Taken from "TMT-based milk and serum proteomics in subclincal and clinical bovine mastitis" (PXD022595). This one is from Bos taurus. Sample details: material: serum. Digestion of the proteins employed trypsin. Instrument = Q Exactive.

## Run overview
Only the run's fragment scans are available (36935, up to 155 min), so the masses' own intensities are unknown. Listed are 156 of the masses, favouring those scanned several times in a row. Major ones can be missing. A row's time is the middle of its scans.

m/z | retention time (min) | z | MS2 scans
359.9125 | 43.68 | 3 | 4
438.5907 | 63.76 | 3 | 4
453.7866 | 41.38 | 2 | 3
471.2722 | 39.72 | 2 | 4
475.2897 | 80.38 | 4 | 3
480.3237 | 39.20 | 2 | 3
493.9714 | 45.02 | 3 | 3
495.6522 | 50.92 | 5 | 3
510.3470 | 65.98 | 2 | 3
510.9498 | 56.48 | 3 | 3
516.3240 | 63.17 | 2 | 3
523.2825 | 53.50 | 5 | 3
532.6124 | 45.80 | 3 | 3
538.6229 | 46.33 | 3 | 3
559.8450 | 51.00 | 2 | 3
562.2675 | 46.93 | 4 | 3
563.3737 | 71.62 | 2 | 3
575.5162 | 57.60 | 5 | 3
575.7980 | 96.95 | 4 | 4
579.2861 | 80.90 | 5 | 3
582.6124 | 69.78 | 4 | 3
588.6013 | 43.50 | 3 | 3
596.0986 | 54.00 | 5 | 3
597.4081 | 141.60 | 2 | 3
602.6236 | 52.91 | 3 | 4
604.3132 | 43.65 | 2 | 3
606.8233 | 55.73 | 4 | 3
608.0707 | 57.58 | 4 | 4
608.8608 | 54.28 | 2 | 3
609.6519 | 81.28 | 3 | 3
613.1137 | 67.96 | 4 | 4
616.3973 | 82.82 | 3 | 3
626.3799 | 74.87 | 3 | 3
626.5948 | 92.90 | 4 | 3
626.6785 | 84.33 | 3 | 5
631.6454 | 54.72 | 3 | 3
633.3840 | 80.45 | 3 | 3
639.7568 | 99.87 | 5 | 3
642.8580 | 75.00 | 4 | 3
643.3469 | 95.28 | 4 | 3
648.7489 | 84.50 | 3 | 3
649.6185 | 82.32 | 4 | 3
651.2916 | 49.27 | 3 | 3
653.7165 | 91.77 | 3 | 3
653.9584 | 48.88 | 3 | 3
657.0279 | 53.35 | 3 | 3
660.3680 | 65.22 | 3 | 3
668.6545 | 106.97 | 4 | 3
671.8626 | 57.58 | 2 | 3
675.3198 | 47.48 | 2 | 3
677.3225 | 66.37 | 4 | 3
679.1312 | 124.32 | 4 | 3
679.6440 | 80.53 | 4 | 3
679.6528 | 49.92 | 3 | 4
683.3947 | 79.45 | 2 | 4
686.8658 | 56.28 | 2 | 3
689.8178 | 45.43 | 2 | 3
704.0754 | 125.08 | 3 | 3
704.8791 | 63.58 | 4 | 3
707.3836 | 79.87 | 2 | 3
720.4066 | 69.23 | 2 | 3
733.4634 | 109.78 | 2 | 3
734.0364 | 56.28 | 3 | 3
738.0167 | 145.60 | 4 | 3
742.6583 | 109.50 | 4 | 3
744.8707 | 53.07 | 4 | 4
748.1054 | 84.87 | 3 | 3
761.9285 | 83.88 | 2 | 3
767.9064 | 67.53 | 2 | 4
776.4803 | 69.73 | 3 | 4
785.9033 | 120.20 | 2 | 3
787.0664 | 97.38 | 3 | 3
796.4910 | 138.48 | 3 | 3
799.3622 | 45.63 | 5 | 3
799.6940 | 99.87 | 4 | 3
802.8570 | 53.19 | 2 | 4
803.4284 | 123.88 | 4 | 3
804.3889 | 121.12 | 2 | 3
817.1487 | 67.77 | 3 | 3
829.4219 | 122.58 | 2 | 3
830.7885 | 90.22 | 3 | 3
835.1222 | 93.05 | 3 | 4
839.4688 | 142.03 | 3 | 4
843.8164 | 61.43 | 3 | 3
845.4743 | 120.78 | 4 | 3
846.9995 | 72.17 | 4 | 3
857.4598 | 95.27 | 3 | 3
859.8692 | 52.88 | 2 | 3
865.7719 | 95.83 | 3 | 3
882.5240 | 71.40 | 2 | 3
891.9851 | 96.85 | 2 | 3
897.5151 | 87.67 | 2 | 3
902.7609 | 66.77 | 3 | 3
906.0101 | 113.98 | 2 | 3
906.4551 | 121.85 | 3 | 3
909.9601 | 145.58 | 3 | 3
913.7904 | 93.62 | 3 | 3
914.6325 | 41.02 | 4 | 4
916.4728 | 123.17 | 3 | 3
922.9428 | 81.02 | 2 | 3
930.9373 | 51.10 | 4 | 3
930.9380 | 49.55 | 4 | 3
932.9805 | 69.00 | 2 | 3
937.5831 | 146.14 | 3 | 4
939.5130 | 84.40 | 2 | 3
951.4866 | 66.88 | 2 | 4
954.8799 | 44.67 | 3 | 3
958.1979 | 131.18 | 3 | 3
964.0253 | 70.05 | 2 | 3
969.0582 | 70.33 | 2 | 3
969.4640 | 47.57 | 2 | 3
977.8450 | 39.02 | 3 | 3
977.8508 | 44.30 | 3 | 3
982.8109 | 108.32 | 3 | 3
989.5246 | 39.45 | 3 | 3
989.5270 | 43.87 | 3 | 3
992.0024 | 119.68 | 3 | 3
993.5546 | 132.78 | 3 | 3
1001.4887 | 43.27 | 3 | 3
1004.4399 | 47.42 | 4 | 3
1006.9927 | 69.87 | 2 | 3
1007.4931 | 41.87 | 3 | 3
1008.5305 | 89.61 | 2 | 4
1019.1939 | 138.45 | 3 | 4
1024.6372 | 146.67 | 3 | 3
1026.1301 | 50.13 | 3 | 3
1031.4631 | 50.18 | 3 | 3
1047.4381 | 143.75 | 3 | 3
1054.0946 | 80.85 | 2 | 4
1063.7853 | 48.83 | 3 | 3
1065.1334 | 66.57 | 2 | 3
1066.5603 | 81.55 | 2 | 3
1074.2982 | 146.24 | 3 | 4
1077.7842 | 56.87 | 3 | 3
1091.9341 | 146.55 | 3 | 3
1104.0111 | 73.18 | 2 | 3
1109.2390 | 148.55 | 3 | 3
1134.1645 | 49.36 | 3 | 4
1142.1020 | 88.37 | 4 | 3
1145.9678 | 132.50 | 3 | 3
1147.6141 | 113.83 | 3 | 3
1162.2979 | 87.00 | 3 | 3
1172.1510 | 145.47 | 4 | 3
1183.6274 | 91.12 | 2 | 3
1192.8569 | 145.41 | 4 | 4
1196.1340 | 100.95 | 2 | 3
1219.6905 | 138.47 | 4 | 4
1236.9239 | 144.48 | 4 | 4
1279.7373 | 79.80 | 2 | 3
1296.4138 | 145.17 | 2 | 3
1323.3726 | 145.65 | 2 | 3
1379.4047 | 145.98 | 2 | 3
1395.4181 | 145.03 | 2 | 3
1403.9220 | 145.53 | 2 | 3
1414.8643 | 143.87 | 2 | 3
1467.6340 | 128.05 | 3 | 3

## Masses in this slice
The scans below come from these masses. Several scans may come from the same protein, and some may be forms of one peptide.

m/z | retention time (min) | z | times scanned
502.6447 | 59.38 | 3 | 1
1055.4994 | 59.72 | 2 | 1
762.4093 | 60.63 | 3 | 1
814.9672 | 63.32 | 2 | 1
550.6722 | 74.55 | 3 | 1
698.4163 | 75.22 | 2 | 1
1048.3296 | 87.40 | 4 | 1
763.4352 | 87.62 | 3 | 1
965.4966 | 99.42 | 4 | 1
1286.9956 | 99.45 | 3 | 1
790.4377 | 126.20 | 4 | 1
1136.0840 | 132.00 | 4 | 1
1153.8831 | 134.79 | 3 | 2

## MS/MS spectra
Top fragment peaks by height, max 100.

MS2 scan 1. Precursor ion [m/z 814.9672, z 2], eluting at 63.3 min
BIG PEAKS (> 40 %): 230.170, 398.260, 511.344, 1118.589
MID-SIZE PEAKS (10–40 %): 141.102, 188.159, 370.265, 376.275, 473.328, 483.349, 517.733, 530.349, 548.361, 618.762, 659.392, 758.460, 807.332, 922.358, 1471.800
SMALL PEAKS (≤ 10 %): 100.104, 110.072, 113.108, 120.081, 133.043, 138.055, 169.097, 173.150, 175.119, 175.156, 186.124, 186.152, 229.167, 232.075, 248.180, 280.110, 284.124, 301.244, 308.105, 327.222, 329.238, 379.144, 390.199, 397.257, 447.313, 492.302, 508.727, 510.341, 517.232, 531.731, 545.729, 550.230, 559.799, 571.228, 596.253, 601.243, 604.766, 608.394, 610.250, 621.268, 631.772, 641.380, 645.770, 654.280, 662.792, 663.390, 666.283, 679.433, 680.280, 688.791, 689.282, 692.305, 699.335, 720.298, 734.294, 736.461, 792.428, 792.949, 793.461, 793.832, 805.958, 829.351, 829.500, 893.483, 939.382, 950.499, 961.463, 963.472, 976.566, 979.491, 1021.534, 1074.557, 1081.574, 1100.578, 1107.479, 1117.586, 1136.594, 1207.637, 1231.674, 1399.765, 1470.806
Sequence: (tmt)-PALPAGTEDTAK(tmt) (0.99)
Protein: Gelsolin (GSN, Q3SX14)
What each peak is: 141.102 -> int PA-CO, 169.097 -> int PA, 230.170 -> whole tag, 327.222 -> b1+, 370.265 -> a2+, 376.275 -> y1+, 398.260 -> b2+, 447.313 -> y2+, 483.349 -> a3+, 511.344 -> b3+, 530.349 -> y3-H2O+, 548.361 -> y3+, 559.799 -> y9++, 608.394 -> b4+, 663.390 -> y4+, 679.433 -> b5+, 736.461 -> b6+, 792.428 -> y5+, 805.958 -> prec-H2O++, 893.483 -> y6+, 950.499 -> y7+, 1021.534 -> y8+, 1081.574 -> b9+, 1100.578 -> y9-H2O+, 1118.589 -> y9+, 1231.674 -> y10+

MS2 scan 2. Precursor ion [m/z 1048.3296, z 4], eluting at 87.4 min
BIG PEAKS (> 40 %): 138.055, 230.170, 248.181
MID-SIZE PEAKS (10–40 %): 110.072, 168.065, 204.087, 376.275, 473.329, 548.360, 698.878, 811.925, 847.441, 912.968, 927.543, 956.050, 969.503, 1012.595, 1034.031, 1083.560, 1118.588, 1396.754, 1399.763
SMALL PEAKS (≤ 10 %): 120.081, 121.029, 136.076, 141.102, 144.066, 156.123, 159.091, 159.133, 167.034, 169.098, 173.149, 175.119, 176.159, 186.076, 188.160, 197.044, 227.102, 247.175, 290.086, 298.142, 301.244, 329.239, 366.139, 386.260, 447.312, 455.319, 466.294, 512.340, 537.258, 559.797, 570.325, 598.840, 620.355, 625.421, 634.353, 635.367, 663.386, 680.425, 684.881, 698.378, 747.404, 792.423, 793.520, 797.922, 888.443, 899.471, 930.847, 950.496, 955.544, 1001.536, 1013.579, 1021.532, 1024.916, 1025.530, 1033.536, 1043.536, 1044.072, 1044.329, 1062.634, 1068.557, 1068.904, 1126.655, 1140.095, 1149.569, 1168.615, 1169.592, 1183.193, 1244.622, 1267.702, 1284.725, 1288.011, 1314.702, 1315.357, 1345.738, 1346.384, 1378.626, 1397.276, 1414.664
Sequence: (tmt)-ARVHVSEEGAEPEAMLEVLGPK(tmt)PALPAGTEDTAK(tmt) picked at isotope +3 (0.90)
Protein: Gelsolin (GSN, Q3SX14)
What each peak is: 110.072 -> immonium H, 230.170 -> whole tag, 298.142 -> int AEP, 376.275 -> y1+, 447.312 -> y2+, 512.340 -> int GPK(tmt), 548.360 -> y3+, 559.797 -> y9++, 625.421 -> int LGPK(tmt), 663.386 -> y4+, 792.423 -> y5+, 927.543 -> y14++, 950.496 -> y7+, 956.050 -> y15++, 1012.595 -> y16++, 1021.532 -> y8+, 1118.588 -> y9+, 1126.655 -> y18++, 1183.193 -> y19++, 1397.276 -> y23++, 1399.763 -> y12+

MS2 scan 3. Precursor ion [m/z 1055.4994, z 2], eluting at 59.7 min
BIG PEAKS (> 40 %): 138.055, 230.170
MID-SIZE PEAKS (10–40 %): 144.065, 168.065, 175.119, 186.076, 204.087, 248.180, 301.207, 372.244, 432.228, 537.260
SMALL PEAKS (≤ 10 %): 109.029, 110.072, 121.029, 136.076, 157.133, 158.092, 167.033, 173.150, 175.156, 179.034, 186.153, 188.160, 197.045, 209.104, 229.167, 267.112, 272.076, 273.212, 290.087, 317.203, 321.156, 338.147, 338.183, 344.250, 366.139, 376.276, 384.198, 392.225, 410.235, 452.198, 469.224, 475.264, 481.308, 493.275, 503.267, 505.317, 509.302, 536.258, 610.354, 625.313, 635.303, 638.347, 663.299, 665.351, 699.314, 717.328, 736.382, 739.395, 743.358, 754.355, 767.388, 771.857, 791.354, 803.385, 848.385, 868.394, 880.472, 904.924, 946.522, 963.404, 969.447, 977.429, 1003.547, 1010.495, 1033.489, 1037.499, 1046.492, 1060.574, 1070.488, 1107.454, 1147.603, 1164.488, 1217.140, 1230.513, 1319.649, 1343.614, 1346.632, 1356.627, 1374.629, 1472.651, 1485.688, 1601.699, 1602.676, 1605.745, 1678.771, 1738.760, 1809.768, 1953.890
Sequence: (tmt)-SDAC(cam)QGDSGGPLAC(cam)EK(tmt) (0.99)
Protein: Serine protease HGFAC (HGFAC, E1BCW0)
What each peak is: 230.170 -> whole tag, 317.203 -> b1+, 376.276 -> y1+, 432.228 -> b2+, 475.264 -> a3+, 503.267 -> b3+, 505.317 -> y2+, 635.303 -> a4+, 663.299 -> b4+, 665.351 -> y3+, 736.382 -> y4+, 791.354 -> b5+, 848.385 -> b6+, 946.522 -> y6+, 963.404 -> b7+, 1003.547 -> y7+, 1046.492 -> prec-H2O++, 1060.574 -> y8+, 1107.454 -> b9+, 1147.603 -> y9+, 1164.488 -> b10+, 1319.649 -> y11+, 1346.632 -> a12+, 1356.627 -> b12-H2O+, 1374.629 -> b12+, 1678.771 -> y14+

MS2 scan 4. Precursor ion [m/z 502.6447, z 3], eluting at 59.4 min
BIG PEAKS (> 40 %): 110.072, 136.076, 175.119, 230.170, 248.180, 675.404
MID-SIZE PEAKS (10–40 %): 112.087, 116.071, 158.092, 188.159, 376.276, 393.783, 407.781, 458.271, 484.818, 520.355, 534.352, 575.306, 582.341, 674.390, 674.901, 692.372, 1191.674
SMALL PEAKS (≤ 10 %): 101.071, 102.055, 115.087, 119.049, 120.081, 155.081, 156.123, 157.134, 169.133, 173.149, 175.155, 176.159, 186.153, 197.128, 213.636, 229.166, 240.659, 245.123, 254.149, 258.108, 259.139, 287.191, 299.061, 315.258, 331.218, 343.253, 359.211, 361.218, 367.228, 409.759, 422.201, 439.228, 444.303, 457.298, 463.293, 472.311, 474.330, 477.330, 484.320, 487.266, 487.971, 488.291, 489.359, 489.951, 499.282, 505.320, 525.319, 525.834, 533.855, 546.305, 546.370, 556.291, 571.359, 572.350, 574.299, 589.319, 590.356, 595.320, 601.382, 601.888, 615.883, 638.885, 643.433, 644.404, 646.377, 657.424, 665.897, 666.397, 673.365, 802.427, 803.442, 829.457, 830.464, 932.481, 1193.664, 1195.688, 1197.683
Sequence: (tmt)-LNK(tmt)PGVYTR (0.99)
Protein: Serine protease HGFAC (HGFAC, E1BCW0)
What each peak is: 112.087 -> immonium R-NH3, 136.076 -> immonium Y, 158.092 -> y1-NH3+, 175.119 -> y1+, 230.170 -> whole tag, 254.149 -> int PGV, 259.139 -> y2-NH3+, 315.258 -> a1+, 343.253 -> b1+, 407.781 -> b3++, 422.201 -> y3-NH3+, 439.228 -> y3+, 457.298 -> b2+, 484.818 -> b5++, 525.319 -> y7++, 525.834 -> b6-NH3++, 534.352 -> b6++, 582.341 -> y8++, 595.320 -> y5+, 615.883 -> b7++, 692.372 -> y6+

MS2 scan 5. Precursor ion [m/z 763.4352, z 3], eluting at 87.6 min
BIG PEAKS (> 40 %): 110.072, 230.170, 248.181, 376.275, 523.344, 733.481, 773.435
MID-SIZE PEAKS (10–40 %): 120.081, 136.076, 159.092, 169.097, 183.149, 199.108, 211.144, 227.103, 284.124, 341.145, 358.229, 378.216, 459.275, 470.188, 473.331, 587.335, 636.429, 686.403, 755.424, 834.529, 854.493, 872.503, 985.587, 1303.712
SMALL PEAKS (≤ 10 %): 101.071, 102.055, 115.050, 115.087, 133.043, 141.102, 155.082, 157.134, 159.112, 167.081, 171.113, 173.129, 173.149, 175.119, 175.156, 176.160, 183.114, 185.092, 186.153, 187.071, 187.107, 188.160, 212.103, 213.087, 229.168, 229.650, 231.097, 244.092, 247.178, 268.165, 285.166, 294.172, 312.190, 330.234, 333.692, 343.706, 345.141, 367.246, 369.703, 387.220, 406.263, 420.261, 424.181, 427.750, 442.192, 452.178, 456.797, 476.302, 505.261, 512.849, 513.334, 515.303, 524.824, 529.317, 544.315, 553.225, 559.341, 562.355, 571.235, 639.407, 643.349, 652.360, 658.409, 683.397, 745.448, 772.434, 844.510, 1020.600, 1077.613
Sequence: (tmt)-QTQVSVLPEGGETPLFK(tmt) (0.99)
Protein: Gelsolin (GSN, Q3SX14)
What each peak is: 101.071 -> immonium Q, 102.055 -> immonium E, 120.081 -> immonium F, 230.170 -> whole tag, 244.092 -> int EGG, 284.124 -> int PEG, 312.190 -> int TPL, 330.234 -> a1+, 341.145 -> int PEGG, 345.141 -> int GGET, 358.229 -> b1+, 367.246 -> y4++, 376.275 -> y1+, 459.275 -> b2+, 470.188 -> int PEGGE, 523.344 -> y2+, 559.341 -> a3+, 571.235 -> int PEGGET, 587.335 -> b3+, 636.429 -> y3+, 643.349 -> y10-H2O++, 652.360 -> y10++, 658.409 -> a4+, 686.403 -> b4+, 733.481 -> y4+, 755.424 -> b5-H2O+, 773.435 -> b5+, 834.529 -> y5+, 844.510 -> a6+, 854.493 -> b6-H2O+, 872.503 -> b6+, 985.587 -> b7+, 1020.600 -> y7+, 1077.613 -> y8+, 1303.712 -> y10+

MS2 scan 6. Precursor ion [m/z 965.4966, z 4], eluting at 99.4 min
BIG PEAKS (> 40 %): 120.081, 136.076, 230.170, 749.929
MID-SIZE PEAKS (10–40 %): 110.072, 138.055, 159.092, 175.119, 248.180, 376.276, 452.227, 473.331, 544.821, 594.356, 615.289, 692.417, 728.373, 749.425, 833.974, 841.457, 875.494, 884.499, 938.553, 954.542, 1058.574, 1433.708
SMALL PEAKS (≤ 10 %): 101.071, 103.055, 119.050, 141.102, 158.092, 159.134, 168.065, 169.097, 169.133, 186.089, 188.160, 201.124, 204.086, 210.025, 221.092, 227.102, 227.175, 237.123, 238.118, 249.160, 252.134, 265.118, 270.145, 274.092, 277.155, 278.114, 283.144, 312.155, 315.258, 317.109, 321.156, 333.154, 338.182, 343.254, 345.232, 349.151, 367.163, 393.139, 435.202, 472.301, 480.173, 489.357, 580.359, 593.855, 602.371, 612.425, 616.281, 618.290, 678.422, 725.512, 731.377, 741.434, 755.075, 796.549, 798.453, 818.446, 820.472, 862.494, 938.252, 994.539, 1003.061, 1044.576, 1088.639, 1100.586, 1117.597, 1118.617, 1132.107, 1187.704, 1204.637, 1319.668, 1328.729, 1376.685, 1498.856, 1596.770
Sequence: (tmt)-IEGSDK(tmt)VPVDPATYGQFYGGDSYIILYNYR (0.99)
Protein: Gelsolin (GSN, Q3SX14)
What each peak is: 101.071 -> immonium Q, 120.081 -> immonium F, 136.076 -> immonium Y, 141.102 -> int PA-CO, 158.092 -> y1-NH3+, 169.097 -> int PA, 175.119 -> y1+, 186.089 -> int GQ, 221.092 -> int YG, 227.175 -> int II, 230.170 -> whole tag, 237.123 -> int TY-CO, 249.160 -> int YI-CO, 252.134 -> int PAT-H2O, 265.118 -> int TY, 270.145 -> int PAT, 277.155 -> int YI, 278.114 -> int YN, 312.155 -> int PVD, 315.258 -> a1+, 317.109 -> int GGDS, 321.156 -> y2-NH3+, 333.154 -> int GQF, 338.182 -> y2+, 343.254 -> b1+, 349.151 -> int YGQ, 393.139 -> int YGGD, 435.202 -> y3-NH3+, 452.227 -> y3+, 472.301 -> b2+, 544.821 -> b6++, 594.356 -> b7++, 615.289 -> y4+, 618.290 -> int PATYGQ, 692.417 -> b9++, 728.373 -> y5+, 731.377 -> b5+, 749.929 -> b10++, 798.453 -> b11++, 833.974 -> b12++, 841.457 -> y6+, 875.494 -> b13-H2O++, 884.499 -> b13++, 954.542 -> y7+, 994.539 -> b15++, 1058.574 -> b16++, 1088.639 -> b6+, 1100.586 -> y8-NH3+, 1117.597 -> y8+, 1132.107 -> b17++, 1187.704 -> b7+, 1204.637 -> y9+, 1319.668 -> y10+, 1376.685 -> y11+, 1433.708 -> y12+, 1498.856 -> b10+, 1596.770 -> y13+

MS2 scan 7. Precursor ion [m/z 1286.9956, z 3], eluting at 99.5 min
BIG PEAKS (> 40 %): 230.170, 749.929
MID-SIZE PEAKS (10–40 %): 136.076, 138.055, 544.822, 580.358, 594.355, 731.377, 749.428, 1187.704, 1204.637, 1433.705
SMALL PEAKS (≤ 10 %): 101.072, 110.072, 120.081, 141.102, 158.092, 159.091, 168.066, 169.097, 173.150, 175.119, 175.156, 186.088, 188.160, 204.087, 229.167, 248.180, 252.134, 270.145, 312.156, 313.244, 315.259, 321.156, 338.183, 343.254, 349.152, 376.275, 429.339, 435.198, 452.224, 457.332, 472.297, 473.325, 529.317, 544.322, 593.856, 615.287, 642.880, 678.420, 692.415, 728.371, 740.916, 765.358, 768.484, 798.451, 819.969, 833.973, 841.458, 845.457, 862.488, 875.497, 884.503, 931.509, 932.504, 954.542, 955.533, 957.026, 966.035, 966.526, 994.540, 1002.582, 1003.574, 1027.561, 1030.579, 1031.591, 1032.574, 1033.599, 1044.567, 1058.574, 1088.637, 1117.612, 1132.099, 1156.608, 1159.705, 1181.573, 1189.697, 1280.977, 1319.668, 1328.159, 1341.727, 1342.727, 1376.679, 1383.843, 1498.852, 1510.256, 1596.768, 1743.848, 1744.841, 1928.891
The same neutral mass as scan 6, at another charge and at about the same time. Shared peaks include that scan's y6+, y7+, y8+, y9+, y10+, y11+, y12+ and y13+.
Sequence: (tmt)-IEGSDK(tmt)VPVDPATYGQFYGGDSYIILYNYR (0.99)
Protein: Gelsolin (GSN, Q3SX14)
What each peak is: 101.072 -> immonium Q, 120.081 -> immonium F, 136.076 -> immonium Y, 141.102 -> int PA-CO, 158.092 -> y1-NH3+, 169.097 -> int PA, 175.119 -> y1+, 186.088 -> int GQ, 230.170 -> whole tag, 252.134 -> int PAT-H2O, 270.145 -> int PAT, 312.156 -> int PVD, 315.259 -> a1+, 321.156 -> y2-NH3+, 338.183 -> y2+, 343.254 -> b1+, 349.152 -> int YGQ, 429.339 -> int K(tmt)V-CO, 435.198 -> y3-NH3+, 452.224 -> y3+, 457.332 -> int K(tmt)V, 472.297 -> b2+, 529.317 -> b3+, 544.822 -> b6++, 594.355 -> b7++, 615.287 -> y4+, 642.880 -> b8++, 692.415 -> b9++, 728.371 -> y5+, 731.377 -> b5+, 740.916 -> b10-H2O++, 749.929 -> b10++, 798.451 -> b11++, 833.973 -> b12++, 841.458 -> y6+, 875.497 -> b13-H2O++, 884.503 -> b13++, 954.542 -> y7+, 957.026 -> b14-H2O++, 966.035 -> b14++, 994.540 -> b15++, 1058.574 -> b16++, 1088.637 -> b6+, 1117.612 -> y8+, 1132.099 -> b17++, 1159.705 -> a7+, 1187.704 -> b7+, 1204.637 -> y9+, 1280.977 -> prec-H2O+++, 1319.668 -> y10+, 1328.159 -> b21++, 1376.679 -> y11+, 1433.705 -> y12+, 1498.852 -> b10+, 1596.768 -> y13+, 1743.848 -> y14+, 1744.841 -> y14+ iso1

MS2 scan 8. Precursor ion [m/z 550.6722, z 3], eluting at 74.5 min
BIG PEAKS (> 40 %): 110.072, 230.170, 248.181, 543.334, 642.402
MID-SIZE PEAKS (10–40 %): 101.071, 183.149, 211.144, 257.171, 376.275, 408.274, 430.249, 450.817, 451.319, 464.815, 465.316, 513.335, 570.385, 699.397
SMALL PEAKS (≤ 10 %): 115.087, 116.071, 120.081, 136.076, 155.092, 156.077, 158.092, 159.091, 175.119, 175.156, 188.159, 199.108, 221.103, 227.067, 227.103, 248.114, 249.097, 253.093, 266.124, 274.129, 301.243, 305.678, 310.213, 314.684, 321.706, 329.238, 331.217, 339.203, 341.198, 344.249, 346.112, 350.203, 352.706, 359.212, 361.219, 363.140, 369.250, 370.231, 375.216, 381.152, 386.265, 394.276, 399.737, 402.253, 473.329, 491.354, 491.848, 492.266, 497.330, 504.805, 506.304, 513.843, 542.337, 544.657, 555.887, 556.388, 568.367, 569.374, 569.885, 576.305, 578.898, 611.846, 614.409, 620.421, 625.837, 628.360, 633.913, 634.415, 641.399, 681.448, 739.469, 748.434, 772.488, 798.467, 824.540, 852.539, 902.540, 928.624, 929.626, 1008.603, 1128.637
Sequence: (tmt)-EALVPLVADHK(tmt) (0.99)
Protein: Serine protease HGFAC (HGFAC, E1BCW0)
What each peak is: 110.072 -> immonium H, 183.149 -> int PL-CO, 211.144 -> int PL, 230.170 -> whole tag, 253.093 -> int DH, 257.171 -> y2++, 305.678 -> y3-H2O++, 310.213 -> int LVP, 314.684 -> y3++, 331.217 -> a1+, 341.198 -> y4-H2O++, 350.203 -> y4++, 359.212 -> b1+, 376.275 -> y1+, 399.737 -> y5++, 402.253 -> a2+, 430.249 -> b2+, 504.805 -> y7++, 513.335 -> y2+, 543.334 -> b3+, 614.409 -> a4+, 628.360 -> y3+, 642.402 -> b4+, 699.397 -> y4+, 798.467 -> y5+, 824.540 -> a6+, 852.539 -> b6+, 1008.603 -> y7+

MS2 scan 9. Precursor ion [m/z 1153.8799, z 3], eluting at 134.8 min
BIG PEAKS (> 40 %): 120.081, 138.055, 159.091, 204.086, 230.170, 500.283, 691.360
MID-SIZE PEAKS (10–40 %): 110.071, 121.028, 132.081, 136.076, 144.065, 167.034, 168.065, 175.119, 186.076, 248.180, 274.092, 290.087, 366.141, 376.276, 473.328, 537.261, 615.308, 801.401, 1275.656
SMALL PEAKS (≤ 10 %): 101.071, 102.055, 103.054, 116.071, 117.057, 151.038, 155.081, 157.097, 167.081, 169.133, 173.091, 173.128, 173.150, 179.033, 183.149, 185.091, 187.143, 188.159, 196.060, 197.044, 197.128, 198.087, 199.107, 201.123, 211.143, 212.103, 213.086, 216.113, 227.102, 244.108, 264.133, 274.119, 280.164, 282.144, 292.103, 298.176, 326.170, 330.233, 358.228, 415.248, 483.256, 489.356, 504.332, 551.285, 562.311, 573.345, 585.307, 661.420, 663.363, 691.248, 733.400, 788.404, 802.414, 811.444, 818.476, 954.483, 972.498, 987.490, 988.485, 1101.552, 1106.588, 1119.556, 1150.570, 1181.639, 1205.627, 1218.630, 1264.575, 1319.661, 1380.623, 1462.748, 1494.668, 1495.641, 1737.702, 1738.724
Sequence: (tmt)-QGFEPPSFVGWFLGWDDN(deam)YWSVDPLDR (0.50); else (tmt)-QGFEPPSFVGWFLGWDDNYWSVDPLDR picked at isotope +1 (0.20); else anything else (0.30)
Protein: Gelsolin (GSN, Q3SX14), if the peptide is right
What each peak is (top candidate): 101.071 -> immonium Q, 102.055 -> immonium E, 120.081 -> immonium F, 136.076 -> immonium Y, 159.091 -> immonium W, 175.119 -> y1+, 230.170 -> whole tag, 264.133 -> int PPS-H2O, 282.144 -> int PPS, 326.170 -> int DPL, 330.233 -> a1+, 358.228 -> b1+, 415.248 -> b2+, 483.256 -> y4-NH3+, 500.283 -> y4+, 562.311 -> b3+, 615.308 -> y5+, 663.363 -> a4+, 691.360 -> b4+, 788.404 -> b5+, 801.401 -> y7+, 954.483 -> b7-H2O+, 972.498 -> b7+, 987.490 -> y8+, 988.485 -> y8+ iso1, 1101.552 -> b8-H2O+, 1119.556 -> b8+, 1150.570 -> y9+, 1218.630 -> b9+, 1275.656 -> b10+, 1380.623 -> y11+, 1495.641 -> y12+, 1738.724 -> y14+

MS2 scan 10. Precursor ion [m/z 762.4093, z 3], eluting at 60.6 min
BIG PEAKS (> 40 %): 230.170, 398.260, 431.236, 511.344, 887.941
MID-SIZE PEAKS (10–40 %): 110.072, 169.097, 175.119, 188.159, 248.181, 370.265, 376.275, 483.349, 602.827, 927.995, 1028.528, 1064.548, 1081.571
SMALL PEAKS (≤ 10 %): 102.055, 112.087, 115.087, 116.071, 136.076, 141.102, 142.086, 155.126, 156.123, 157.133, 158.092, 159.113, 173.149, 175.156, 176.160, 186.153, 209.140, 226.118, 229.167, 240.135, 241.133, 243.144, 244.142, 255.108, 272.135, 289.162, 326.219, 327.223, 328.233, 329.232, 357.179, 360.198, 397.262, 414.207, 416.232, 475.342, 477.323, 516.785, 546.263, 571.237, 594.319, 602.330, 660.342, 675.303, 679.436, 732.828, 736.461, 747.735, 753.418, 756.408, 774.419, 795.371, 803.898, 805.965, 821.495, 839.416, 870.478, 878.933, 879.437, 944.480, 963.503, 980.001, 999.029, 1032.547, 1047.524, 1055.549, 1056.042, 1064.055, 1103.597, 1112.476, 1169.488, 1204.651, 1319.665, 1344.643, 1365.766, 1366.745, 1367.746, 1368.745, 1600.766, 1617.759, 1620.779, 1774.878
Relative to scan 1, this peptide measures about 656.29 Da heavier. The peaks in common include that scan's b1+, b2+, b3+, b5+, b6+ and b9+. Moved by the same mass, divided by the ion's charge: scan 1's y2+ to 1103.597 (y8+ here), y3+ to 1204.651 (y9+ here), y4+ to 1319.665 (y10+ here), y9+ to 1774.878 (y15+ here), y9++ to 887.941 (y15++ here).
Sequence: (tmt)-PALPAGTEDTAK(tmt)EDAANR (0.99)
Protein: Gelsolin (GSN, Q3SX14)
What each peak is: 102.055 -> immonium E, 112.087 -> immonium R-NH3, 141.102 -> int PA-CO, 158.092 -> y1-NH3+, 169.097 -> int PA, 175.119 -> y1+, 226.118 -> int PAG, 230.170 -> whole tag, 272.135 -> y2-NH3+, 289.162 -> y2+, 327.223 -> b1+, 360.198 -> y3+, 370.265 -> a2+, 398.260 -> b2+, 414.207 -> y4-NH3+, 431.236 -> y4+, 483.349 -> a3+, 511.344 -> b3+, 516.785 -> y7++, 546.263 -> y5+, 571.237 -> int PAGTED, 594.319 -> y9-NH3++, 602.330 -> int K(tmt)ED, 602.827 -> y9++, 660.342 -> y10++, 675.303 -> y6+, 679.436 -> b5+, 736.461 -> b6+, 756.408 -> prec-H2O+++, 803.898 -> y13++, 805.965 -> b12++, 839.416 -> y14++, 870.478 -> b13++, 878.933 -> y15-H2O++, 879.437 -> y15-NH3++, 887.941 -> y15++, 927.995 -> b14++, 944.480 -> y16++, 963.503 -> b15++, 980.001 -> y17++, 999.029 -> b16++, 1056.042 -> b17++, 1081.571 -> b9+, 1103.597 -> y8+, 1204.651 -> y9+, 1319.665 -> y10+, 1774.878 -> y15+

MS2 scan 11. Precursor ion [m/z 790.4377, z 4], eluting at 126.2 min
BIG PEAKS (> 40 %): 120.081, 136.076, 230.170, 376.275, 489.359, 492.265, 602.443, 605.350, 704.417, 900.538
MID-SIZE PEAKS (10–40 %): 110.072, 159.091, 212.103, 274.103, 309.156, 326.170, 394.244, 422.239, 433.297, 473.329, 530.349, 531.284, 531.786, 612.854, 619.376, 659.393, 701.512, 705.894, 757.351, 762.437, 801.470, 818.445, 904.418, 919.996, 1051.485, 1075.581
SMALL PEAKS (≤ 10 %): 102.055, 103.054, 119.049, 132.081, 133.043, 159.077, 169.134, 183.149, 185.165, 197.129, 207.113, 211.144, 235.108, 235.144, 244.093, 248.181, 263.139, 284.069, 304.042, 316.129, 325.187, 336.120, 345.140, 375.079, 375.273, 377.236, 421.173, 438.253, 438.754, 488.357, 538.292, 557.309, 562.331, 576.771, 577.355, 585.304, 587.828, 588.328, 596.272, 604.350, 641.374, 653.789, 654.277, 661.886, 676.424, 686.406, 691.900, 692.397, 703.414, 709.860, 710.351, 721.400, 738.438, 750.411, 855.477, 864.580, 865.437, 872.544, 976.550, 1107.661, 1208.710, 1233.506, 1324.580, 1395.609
Sequence: (tmt)-FDLVPVPPNLYGDFFTGDAYVILK(tmt) (0.99)
Protein: Gelsolin (GSN, Q3SX14)
What each peak is: 120.081 -> immonium F, 136.076 -> immonium Y, 159.077 -> int TG, 169.134 -> int VP-CO, 197.129 -> int VP, 207.113 -> int AY-CO, 212.103 -> int PN, 230.170 -> whole tag, 235.108 -> int AY, 235.144 -> int YV-CO, 244.093 -> int GDA, 263.139 -> int YV, 274.103 -> int TGD, 309.156 -> int PPN, 325.187 -> int PNL, 336.120 -> int YGD, 345.140 -> int TGDA, 376.275 -> y1+, 377.236 -> b1+, 421.173 -> int FTGD, 422.239 -> int PPNL, 489.359 -> y2+, 492.265 -> b2+, 577.355 -> a3+, 585.304 -> int PPNLY, 602.443 -> y3+, 605.350 -> b3+, 676.424 -> a4+, 686.406 -> b4-H2O+, 701.512 -> y4+, 704.417 -> b4+, 801.470 -> b5+, 864.580 -> y5+, 872.544 -> a6+, 900.538 -> b6+, 1107.661 -> y8+

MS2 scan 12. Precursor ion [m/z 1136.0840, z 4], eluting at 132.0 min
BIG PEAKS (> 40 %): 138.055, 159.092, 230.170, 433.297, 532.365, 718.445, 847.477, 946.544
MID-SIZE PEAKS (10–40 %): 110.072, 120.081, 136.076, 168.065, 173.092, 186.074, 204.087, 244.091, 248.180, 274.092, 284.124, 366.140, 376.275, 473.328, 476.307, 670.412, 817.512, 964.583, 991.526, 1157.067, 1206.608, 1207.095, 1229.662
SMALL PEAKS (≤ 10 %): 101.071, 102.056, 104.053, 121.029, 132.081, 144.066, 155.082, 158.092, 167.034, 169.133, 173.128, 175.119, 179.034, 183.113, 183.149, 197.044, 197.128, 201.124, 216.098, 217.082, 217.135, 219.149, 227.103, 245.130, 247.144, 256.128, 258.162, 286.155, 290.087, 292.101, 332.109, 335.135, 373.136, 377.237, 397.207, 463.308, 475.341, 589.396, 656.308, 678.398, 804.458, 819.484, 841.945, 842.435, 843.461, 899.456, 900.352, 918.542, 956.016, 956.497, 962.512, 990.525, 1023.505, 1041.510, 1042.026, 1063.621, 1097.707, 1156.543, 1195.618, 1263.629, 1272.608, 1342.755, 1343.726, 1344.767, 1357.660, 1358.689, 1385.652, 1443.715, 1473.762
Sequence: (tmt)-FVIEEVPGELMQEDLATDDVM(ox)LLDTWDQVFVWVGK(tmt) (0.45); else (tmt)-FVIEEVPGELM(ox)QEDLATDDVMLLDTWDQVFVWVGK(tmt) (0.40)
Protein: Gelsolin (GSN, Q3SX14)
What each peak is (top candidate): 101.071 -> immonium Q, 102.056 -> immonium E, 104.053 -> immonium M, 120.081 -> immonium F, 155.082 -> int PG, 159.092 -> immonium W, 169.133 -> int VP-CO, 173.092 -> int AT, 197.128 -> int VP, 216.098 -> int DQ-CO, 217.082 -> int TD, 217.135 -> int LM-CO, 219.149 -> int VF-CO, 230.170 -> whole tag, 244.091 -> int DQ, 245.130 -> int LM, 247.144 -> int VF, 258.162 -> int VW-CO, 284.124 -> int PGE, 286.155 -> int VW, 332.109 -> int TDD, 373.136 -> int QED, 376.275 -> y1+, 377.237 -> b1+, 397.207 -> int PGEL, 433.297 -> y2+, 476.307 -> b2+, 532.365 -> y3+, 589.396 -> b3+, 656.308 -> int PGELMQ, 817.512 -> y5+, 819.484 -> a5+, 847.477 -> b5+, 946.544 -> b6+, 964.583 -> y6+, 1042.026 -> y34++++, 1229.662 -> b9+, 1342.755 -> b10+

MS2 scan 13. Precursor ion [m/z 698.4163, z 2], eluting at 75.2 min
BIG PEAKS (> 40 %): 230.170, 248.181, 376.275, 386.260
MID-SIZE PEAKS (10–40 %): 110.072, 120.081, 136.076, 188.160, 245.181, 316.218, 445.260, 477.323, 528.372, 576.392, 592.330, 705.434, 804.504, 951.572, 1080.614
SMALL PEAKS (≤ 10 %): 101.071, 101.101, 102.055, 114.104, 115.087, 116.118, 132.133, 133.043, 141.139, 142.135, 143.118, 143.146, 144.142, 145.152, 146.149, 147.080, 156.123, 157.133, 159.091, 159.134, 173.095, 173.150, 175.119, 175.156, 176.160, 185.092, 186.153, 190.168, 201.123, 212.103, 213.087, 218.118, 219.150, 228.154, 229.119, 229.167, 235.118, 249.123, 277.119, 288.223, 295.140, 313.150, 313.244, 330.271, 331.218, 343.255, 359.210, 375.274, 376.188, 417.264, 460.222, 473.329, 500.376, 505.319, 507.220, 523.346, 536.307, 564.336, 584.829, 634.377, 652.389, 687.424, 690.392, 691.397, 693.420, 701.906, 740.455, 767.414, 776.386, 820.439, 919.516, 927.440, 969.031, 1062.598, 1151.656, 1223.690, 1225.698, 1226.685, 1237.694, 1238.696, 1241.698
Sequence: HPPLFLDTVK(tmt) (0.90)
Protein: Peroxisomal membrane protein 11A (PEX11A, Q0VCP2)
What each peak is: 110.072 -> immonium H, 120.081 -> immonium F, 230.170 -> whole tag, 235.118 -> b2+, 376.188 -> int FLD, 376.275 -> y1+, 417.264 -> a4+, 445.260 -> b4+, 576.392 -> y3+, 592.330 -> b5+, 804.504 -> y5+, 820.439 -> b7+, 951.572 -> y6+

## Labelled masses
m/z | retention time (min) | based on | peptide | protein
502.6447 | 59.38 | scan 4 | (tmt)-LNK(tmt)PGVYTR | HGFAC
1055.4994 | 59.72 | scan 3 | (tmt)-SDAC(cam)QGDSGGPLAC(cam)EK(tmt) | HGFAC
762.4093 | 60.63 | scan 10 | (tmt)-PALPAGTEDTAK(tmt)EDAANR | GSN
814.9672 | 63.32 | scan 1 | (tmt)-PALPAGTEDTAK(tmt) | GSN
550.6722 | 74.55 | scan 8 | (tmt)-EALVPLVADHK(tmt) | HGFAC
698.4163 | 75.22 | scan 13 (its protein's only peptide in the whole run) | HPPLFLDTVK(tmt) | PEX11A (rests on one peptide)
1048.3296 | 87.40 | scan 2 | (tmt)-ARVHVSEEGAEPEAMLEVLGPK(tmt)PALPAGTEDTAK(tmt) picked at isotope +3 | GSN
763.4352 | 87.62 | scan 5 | (tmt)-QTQVSVLPEGGETPLFK(tmt) | GSN
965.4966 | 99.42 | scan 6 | (tmt)-IEGSDK(tmt)VPVDPATYGQFYGGDSYIILYNYR | GSN
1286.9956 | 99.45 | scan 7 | (tmt)-IEGSDK(tmt)VPVDPATYGQFYGGDSYIILYNYR | GSN
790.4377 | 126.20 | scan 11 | (tmt)-FDLVPVPPNLYGDFFTGDAYVILK(tmt) | GSN
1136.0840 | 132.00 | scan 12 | (tmt)-FVIEEVPGELMQEDLATDDVM(ox)LLDTWDQVFVWVGK(tmt) (site uncertain) | GSN
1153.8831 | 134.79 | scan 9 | (tmt)-QGFEPPSFVGWFLGWDDN(deam)YWSVDPLDR (uncertain) | GSN, if the peptide is right

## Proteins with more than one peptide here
- Scans 1, 2, 5, 6, 7, 10, 11 and 12: 7 peptides of Gelsolin (GSN, Q3SX14). These scans cover residues 25-48, 205-244, 323-339, 401-430 and 628-662 of its 731 residues. Scan 9 may belong here too.
- Scans 3, 4 and 8: 3 peptides of Serine protease HGFAC (HGFAC, E1BCW0). These scans cover residues 635-645, 670-685 and 704-712 of its 734 residues.